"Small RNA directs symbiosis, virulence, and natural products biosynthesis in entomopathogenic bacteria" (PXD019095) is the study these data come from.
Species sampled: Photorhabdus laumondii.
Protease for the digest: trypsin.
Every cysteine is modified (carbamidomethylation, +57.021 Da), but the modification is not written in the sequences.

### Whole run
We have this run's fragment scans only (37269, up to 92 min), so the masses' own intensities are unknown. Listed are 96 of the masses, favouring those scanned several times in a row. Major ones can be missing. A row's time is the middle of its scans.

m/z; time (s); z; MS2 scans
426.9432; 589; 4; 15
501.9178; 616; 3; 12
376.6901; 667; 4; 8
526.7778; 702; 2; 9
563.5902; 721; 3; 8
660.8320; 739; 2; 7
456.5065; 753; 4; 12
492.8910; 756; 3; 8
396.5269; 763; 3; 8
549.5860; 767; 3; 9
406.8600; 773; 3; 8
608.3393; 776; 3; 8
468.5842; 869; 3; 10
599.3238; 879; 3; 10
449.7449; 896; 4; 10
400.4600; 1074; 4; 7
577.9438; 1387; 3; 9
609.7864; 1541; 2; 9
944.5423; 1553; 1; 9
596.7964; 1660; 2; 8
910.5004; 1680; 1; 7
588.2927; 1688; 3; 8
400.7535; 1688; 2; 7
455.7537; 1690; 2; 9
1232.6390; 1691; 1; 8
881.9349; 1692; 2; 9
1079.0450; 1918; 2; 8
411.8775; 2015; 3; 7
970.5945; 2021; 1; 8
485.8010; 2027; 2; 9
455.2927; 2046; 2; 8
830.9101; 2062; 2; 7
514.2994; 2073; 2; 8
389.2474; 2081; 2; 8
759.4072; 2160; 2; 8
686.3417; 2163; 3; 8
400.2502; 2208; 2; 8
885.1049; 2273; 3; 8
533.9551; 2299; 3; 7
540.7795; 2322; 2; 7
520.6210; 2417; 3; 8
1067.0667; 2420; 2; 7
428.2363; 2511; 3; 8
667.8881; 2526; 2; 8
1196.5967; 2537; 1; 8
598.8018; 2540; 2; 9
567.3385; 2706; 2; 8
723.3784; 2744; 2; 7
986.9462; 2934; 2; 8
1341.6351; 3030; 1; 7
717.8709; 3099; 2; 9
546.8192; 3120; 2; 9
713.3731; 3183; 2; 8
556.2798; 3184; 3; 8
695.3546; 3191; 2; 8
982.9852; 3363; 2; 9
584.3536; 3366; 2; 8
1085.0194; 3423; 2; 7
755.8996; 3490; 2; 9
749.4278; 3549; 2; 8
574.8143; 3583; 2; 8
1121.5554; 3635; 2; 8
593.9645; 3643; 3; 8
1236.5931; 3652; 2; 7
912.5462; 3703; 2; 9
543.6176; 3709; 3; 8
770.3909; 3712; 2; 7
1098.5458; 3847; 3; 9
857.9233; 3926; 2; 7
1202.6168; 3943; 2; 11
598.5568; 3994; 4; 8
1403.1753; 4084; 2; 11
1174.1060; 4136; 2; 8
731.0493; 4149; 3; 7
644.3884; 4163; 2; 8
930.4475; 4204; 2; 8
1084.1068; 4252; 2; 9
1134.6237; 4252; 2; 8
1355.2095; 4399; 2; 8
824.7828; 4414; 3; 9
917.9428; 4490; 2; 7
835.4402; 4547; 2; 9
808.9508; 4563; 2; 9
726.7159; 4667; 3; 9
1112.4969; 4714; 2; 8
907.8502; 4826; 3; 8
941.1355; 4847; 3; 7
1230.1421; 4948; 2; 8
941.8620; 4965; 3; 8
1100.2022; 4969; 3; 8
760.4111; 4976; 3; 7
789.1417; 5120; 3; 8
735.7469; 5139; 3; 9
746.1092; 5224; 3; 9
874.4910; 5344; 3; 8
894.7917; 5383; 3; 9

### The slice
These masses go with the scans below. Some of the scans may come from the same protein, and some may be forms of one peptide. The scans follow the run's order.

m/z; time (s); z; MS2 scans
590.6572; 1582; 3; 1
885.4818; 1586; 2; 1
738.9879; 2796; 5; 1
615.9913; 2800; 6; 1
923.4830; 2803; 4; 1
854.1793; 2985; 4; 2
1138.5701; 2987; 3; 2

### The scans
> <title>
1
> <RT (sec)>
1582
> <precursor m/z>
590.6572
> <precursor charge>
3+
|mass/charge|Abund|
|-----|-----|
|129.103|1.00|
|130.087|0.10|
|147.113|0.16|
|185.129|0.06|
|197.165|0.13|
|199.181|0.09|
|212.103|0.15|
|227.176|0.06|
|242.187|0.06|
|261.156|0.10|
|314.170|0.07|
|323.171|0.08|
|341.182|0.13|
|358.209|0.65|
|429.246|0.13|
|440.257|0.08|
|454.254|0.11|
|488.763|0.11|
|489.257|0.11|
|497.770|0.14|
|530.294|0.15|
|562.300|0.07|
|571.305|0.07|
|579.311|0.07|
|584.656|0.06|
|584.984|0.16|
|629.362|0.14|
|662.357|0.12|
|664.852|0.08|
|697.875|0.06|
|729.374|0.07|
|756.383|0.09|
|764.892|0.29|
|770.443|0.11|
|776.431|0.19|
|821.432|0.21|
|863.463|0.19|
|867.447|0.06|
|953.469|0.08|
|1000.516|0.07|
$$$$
Peak labels: {"147.11": "y1 +K", "261.16": "y2 +N", "358.21": "y3 +P", "429.25": "y4 +A", "530.29": "y5 +T", "629.36": "y6 +V", "776.43": "y7 +F", "863.46": "y8 +S", "1000.52": "y9 +H", "664.85": "y12 2+ +LTN", "729.37": "y13 2+ +E", "764.89": "y14 2+ +A", "821.43": "y15 2+ +L", "242.19": "b2 +KL", "770.44": "b7", "454.25": "b8 2+ +H", "497.77": "b9 2+ +S", "571.31": "b10 2+ +F", "129.10": "y1-H2O", "130.09": "y1-NH3", "341.18": "y3-NH3", "756.38": "y14-NH3 2+", "488.76": "b9-H2O 2+", "489.26": "b9-NH3 2+", "562.30": "b10-H2O 2+", "662.36": "b12-H2O 2+", "697.88": "b13-H2O 2+", "584.66": "precursor-H2O 3+", "584.98": "precursor-NH3 3+", "185.13": "int LA", "212.10": "int PN", "314.17": "int LAE"}
Candidates, best first:
1. KLAELTNHSFVTAPNK	99%

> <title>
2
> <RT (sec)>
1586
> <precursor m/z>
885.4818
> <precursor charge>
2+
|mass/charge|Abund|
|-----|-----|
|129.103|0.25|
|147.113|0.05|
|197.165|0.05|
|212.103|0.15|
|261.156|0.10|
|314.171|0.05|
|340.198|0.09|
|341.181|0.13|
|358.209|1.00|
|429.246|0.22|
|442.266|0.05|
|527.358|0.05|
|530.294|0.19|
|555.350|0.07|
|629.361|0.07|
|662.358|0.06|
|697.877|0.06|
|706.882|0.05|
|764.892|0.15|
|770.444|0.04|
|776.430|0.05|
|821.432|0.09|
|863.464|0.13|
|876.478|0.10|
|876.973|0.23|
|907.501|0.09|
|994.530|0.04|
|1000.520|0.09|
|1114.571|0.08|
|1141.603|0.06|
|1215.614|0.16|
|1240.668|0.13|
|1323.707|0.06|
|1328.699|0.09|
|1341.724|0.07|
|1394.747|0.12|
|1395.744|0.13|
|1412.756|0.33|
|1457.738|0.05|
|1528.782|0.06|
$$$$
Same neutral mass as scan 1, at another charge and at about the same time. The peaks in common include that scan's y4, y5, y6, y7, y8, y9, y14 2+ and y15 2+.
Peak labels: {"147.11": "y1 +K", "261.16": "y2 +N", "358.21": "y3 +P", "429.25": "y4 +A", "530.29": "y5 +T", "629.36": "y6 +V", "776.43": "y7 +F", "863.46": "y8 +S", "1000.52": "y9 +H", "1114.57": "y10 +N", "1215.61": "y11 +T", "1328.70": "y12 +L", "1457.74": "y13 +E", "1528.78": "y14 +A", "764.89": "y14 2+", "821.43": "y15 2+ +L", "442.27": "b4", "555.35": "b5 +L", "770.44": "b7 +TN", "907.50": "b8 +H", "994.53": "b9 +S", "1141.60": "b10 +F", "1240.67": "b11 +V", "1341.72": "b12 +T", "1412.76": "b13 +A", "706.88": "b13 2+", "129.10": "y1-H2O", "340.20": "y3-H2O", "341.18": "y3-NH3", "1323.71": "b12-H2O", "662.36": "b12-H2O 2+", "1394.75": "b13-H2O", "697.88": "b13-H2O 2+", "527.36": "a5", "876.48": "precursor-H2O 2+", "876.97": "precursor-NH3 2+", "212.10": "int PN", "314.17": "int LAE", "1395.74": "b13-H2O M+1"}
Candidates, best first:
1. KLAELTNHSFVTAPNK	99%

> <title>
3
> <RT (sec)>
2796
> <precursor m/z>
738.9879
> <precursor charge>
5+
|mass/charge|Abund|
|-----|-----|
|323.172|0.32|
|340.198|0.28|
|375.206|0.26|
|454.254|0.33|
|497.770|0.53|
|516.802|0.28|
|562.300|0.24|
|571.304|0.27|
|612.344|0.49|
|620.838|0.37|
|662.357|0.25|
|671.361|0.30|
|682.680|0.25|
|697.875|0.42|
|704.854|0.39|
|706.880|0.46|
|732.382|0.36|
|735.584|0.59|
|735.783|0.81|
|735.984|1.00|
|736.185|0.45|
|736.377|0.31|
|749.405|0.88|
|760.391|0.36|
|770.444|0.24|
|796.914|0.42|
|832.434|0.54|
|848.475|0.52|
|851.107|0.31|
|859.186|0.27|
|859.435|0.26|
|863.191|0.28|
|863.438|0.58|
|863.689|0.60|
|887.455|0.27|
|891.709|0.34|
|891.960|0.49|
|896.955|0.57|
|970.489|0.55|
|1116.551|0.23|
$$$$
Relative to scan 1, the neutral mass is about 1920.95 Da heavier. The peaks in common include that scan's b7, b8 2+, b9 2+ and b10 2+.
Peak labels: {"612.34": "y6", "749.41": "y7 +H", "375.21": "y7 2+", "848.48": "y8 +V", "516.80": "y10 2+ +AL", "704.85": "y13 2+ +TCD", "796.91": "y15 2+ +LA", "832.43": "y16 2+ +A", "896.96": "y17 2+ +E", "970.49": "y18 2+ +F", "760.39": "y21 3+ +PNK", "770.44": "b7", "454.25": "b8 2+ +H", "497.77": "b9 2+ +S", "571.30": "b10 2+ +F", "620.84": "b11 2+ +V", "671.36": "b12 2+ +T", "706.88": "b13 2+ +A", "732.38": "y7-NH3", "562.30": "b10-H2O 2+", "662.36": "b12-H2O 2+", "697.88": "b13-H2O 2+", "735.58": "precursor-NH3 5+", "340.20": "int PNK", "735.78": "precursor-NH3 5+ M+1", "735.98": "precursor-NH3 5+ M+2", "736.19": "precursor-NH3 5+ M+3"}
Candidates, best first:
1. KLAELTNHSFVTAPNKFEALATCDALVHSHGALK	90%

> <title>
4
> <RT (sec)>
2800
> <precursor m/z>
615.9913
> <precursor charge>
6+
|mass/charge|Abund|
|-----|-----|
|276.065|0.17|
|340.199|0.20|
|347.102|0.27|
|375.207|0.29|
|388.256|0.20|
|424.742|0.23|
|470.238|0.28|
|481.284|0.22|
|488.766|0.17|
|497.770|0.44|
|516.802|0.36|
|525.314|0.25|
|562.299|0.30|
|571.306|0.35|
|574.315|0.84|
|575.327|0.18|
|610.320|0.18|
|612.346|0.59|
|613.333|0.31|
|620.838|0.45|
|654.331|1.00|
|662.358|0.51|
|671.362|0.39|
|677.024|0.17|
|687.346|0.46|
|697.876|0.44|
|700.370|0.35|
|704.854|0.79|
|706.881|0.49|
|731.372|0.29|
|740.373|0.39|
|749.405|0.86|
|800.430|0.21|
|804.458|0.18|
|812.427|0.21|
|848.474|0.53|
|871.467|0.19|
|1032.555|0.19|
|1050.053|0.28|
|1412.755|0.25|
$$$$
The same neutral mass as scan 3, at another charge and at about the same time. The peaks in common include scan 3's b12 2+, b13 2+, y6, y7, y7 2+, y8, y10 2+ and y13 2+.
Peak labels: {"388.26": "y4", "525.31": "y5 +H", "612.35": "y6 +S", "749.41": "y7 +H", "375.21": "y7 2+", "848.47": "y8 +V", "424.74": "y8 2+", "481.28": "y9 2+ +L", "516.80": "y10 2+ +A", "574.32": "y11 2+ +D", "654.33": "y12 2+ +C", "704.85": "y13 2+ +T", "470.24": "y13 3+", "740.37": "y14 2+ +A", "497.77": "b9 2+", "571.31": "b10 2+ +F", "620.84": "b11 2+ +V", "671.36": "b12 2+ +T", "1412.76": "b13 +A", "706.88": "b13 2+", "812.43": "b15 2+ +PN", "1050.05": "b19 2+", "700.37": "b19 3+", "488.77": "b9-H2O 2+", "562.30": "b10-H2O 2+", "662.36": "b12-H2O 2+", "697.88": "b13-H2O 2+", "276.07": "int CD", "340.20": "int PNK", "347.10": "int CDA", "687.35": "int PNKFEA"}
Candidates, best first:
1. KLAELTNHSFVTAPNKFEALATCDALVHSHGALK	99%

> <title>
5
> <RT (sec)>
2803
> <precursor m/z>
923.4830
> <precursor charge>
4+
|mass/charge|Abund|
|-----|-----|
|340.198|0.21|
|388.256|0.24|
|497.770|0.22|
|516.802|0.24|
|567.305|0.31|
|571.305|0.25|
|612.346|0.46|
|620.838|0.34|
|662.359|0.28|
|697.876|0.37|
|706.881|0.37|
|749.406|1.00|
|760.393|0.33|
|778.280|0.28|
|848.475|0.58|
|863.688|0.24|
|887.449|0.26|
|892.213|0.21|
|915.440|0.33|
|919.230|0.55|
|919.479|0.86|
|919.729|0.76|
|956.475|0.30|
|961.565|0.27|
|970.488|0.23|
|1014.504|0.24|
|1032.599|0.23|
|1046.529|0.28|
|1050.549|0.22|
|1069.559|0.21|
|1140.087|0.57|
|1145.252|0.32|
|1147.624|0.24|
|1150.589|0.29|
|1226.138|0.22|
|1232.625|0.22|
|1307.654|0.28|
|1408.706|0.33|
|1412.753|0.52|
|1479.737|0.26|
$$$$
Same neutral mass as scan 3, in a different charge state and at about the same time. The peaks in common include scan 3's b11 2+, b13 2+, y6, y7, y8, y10 2+, y18 2+ and y21 3+.
Peak labels: {"388.26": "y4", "612.35": "y6 +SH", "749.41": "y7 +H", "848.48": "y8 +V", "961.57": "y9 +L", "1032.60": "y10 +A", "516.80": "y10 2+", "1147.62": "y11 +D", "1307.65": "y12 +C", "1408.71": "y13 +T", "1479.74": "y14 +A", "970.49": "y18 2+", "1140.09": "y21 2+ +PNK", "760.39": "y21 3+", "1226.14": "y23 2+ +TA", "1150.59": "y32 3+", "497.77": "b9 2+", "571.31": "b10 2+ +F", "620.84": "b11 2+ +V", "1412.75": "b13 +TA", "706.88": "b13 2+", "662.36": "b12-H2O 2+", "697.88": "b13-H2O 2+", "919.23": "precursor-NH3 4+", "340.20": "int PNK", "919.48": "precursor-NH3 4+ M+1", "919.73": "precursor-NH3 4+ M+2"}
Candidates, best first:
1. KLAELTNHSFVTAPNKFEALATCDALVHSHGALK	99%

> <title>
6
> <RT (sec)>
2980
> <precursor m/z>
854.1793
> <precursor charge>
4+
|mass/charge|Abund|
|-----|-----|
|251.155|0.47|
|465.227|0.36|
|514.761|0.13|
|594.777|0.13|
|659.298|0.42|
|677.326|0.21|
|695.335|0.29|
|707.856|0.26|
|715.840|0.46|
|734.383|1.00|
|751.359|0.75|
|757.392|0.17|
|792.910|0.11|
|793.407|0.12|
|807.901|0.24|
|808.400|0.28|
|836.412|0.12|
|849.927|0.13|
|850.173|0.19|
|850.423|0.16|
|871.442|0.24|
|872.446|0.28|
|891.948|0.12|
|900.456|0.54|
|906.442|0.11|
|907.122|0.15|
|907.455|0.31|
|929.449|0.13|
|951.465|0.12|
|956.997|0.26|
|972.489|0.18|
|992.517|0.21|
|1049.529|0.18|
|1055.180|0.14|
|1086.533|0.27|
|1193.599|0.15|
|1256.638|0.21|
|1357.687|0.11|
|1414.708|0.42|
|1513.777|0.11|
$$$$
Peak labels: {"734.38": "y6", "871.44": "y7 +H", "972.49": "y8 +T", "1086.53": "y9 +N", "1256.64": "y11 +GL", "1357.69": "y12 +T", "1414.71": "y13 +G", "707.86": "y13 2+", "1513.78": "y14 +V", "757.39": "y14 2+", "792.91": "y15 2+ +A", "900.46": "y18 2+ +GGT", "957.00": "y19 2+ +L", "992.52": "y20 2+ +A", "1193.60": "y23 2+ +CEL", "907.12": "y26 3+ +PHV", "1055.18": "y30 3+", "695.34": "b6", "929.45": "b8 +PH", "465.23": "b8 2+", "514.76": "b9 2+ +V", "594.78": "b10 2+ +C", "659.30": "b11 2+ +E", "715.84": "b12 2+ +L", "751.36": "b13 2+ +A", "807.90": "b14 2+ +L", "836.41": "b15 2+ +G", "891.95": "y18-NH3 2+", "677.33": "b6-H2O", "906.44": "b17-H2O 2+", "849.93": "precursor-NH3 4+", "793.41": "y15 2+ M+1", "808.40": "b14 2+ M+1", "850.17": "precursor-NH3 4+ M+1", "850.42": "precursor-NH3 4+ M+2", "907.46": "y26 3+ M+1"}
Candidates, best first:
1. HIEDSIPHVCELALGGTAVGTGLNTHPEYAVR	99%

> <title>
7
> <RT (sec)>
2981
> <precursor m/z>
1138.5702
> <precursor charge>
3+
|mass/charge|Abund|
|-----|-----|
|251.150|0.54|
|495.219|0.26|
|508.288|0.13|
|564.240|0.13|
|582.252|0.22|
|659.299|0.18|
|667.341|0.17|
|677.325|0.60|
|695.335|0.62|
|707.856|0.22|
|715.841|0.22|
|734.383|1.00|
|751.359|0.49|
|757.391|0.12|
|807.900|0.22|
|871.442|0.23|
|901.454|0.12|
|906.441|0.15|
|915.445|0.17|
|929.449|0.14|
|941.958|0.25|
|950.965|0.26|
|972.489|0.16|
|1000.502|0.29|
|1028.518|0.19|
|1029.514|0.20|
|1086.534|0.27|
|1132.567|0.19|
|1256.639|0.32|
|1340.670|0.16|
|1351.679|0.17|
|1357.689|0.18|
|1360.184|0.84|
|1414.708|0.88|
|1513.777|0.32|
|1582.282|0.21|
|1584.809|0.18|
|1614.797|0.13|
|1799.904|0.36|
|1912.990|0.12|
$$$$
The same neutral mass as scan 6, in a different charge state and at about the same time. Shared peaks include scan 6's y8, y9, y11, y12, y13, y13 2+, y14 and y14 2+.
Peak labels: {"508.29": "y4", "734.38": "y6 +PE", "871.44": "y7 +H", "972.49": "y8 +T", "1086.53": "y9 +N", "1256.64": "y11 +GL", "1357.69": "y12 +T", "1414.71": "y13 +G", "707.86": "y13 2+", "1513.78": "y14 +V", "757.39": "y14 2+", "1584.81": "y15 +A", "1799.90": "y18 +GGT", "1912.99": "y19 +L", "1360.18": "y26 2+", "1582.28": "y30 2+", "251.15": "b2 +HI", "495.22": "b4 +ED", "582.25": "b5 +S", "695.34": "b6 +I", "929.45": "b8 +PH", "1028.52": "b9 +V", "659.30": "b11 2+ +CE", "715.84": "b12 2+ +L", "751.36": "b13 2+ +A", "1614.80": "b14 +L", "807.90": "b14 2+", "915.45": "b17 2+ +GGT", "950.97": "b18 2+ +A", "1000.50": "b19 2+ +V", "1340.67": "b26 2+", "1351.68": "y26-NH3 2+", "564.24": "b5-H2O", "677.33": "b6-H2O", "906.44": "b17-H2O 2+", "941.96": "b18-H2O 2+", "667.34": "a6", "901.45": "a8", "1132.57": "precursor-H2O 3+", "1029.51": "b9 M+1"}
Candidates, best first:
1. HIEDSIPHVCELALGGTAVGTGLNTHPEYAVR	99%

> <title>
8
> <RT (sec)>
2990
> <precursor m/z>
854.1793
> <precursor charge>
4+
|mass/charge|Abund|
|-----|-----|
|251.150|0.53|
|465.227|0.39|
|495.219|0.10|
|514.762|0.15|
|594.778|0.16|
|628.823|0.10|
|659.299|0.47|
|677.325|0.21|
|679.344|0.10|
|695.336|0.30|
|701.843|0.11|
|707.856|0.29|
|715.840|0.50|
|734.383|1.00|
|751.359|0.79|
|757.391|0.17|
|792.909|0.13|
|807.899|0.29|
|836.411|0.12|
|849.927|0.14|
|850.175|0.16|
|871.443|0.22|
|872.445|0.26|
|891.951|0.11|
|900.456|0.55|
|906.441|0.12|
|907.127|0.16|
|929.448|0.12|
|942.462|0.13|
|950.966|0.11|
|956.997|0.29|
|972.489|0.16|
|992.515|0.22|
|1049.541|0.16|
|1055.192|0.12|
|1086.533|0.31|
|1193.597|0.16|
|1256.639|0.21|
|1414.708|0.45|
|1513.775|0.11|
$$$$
Same precursor as scan 6 and at about the same time. The peaks in common include scan 6's y14 2+, y15 2+, y18 2+, y19 2+, y20 2+, y23 2+, y26 3+ and y30 3+.
Peak labels: {"734.38": "y6", "871.44": "y7 +H", "972.49": "y8 +T", "1086.53": "y9 +N", "1256.64": "y11 +GL", "628.82": "y11 2+", "679.34": "y12 2+ +T", "1414.71": "y13 +G", "707.86": "y13 2+", "1513.78": "y14 +V", "757.39": "y14 2+", "792.91": "y15 2+ +A", "900.46": "y18 2+ +GGT", "957.00": "y19 2+ +L", "992.52": "y20 2+ +A", "1193.60": "y23 2+ +CEL", "907.13": "y26 3+ +PHV", "1055.19": "y30 3+", "251.15": "b2 +HI", "495.22": "b4 +ED", "695.34": "b6 +SI", "929.45": "b8 +PH", "465.23": "b8 2+", "514.76": "b9 2+ +V", "594.78": "b10 2+ +C", "659.30": "b11 2+ +E", "715.84": "b12 2+ +L", "751.36": "b13 2+ +A", "807.90": "b14 2+ +L", "836.41": "b15 2+ +G", "950.97": "b18 2+ +GTA", "677.33": "b6-H2O", "906.44": "b17-H2O 2+", "849.93": "precursor-NH3 4+", "850.18": "precursor-NH3 4+ M+1"}
Candidates, best first:
1. HIEDSIPHVCELALGGTAVGTGLNTHPEYAVR	99%

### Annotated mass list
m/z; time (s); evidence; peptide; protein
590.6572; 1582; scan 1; KLAELTNHSFVTAPNK; fumC
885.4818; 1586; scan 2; KLAELTNHSFVTAPNK; fumC
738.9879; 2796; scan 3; KLAELTNHSFVTAPNKFEALATCDALVHSHGALK; fumC
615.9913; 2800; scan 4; KLAELTNHSFVTAPNKFEALATCDALVHSHGALK; fumC
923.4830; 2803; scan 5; KLAELTNHSFVTAPNKFEALATCDALVHSHGALK; fumC
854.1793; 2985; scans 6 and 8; HIEDSIPHVCELALGGTAVGTGLNTHPEYAVR; fumC
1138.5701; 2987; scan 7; HIEDSIPHVCELALGGTAVGTGLNTHPEYAVR; fumC

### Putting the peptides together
- Scans 1, 2, 3, 4, 5, 6, 7 and 8: 3 peptides of Fumarate hydratase class II (fumC, Q7N4H8). These scans cover residues 214-245 and 249-282 of its 464 residues.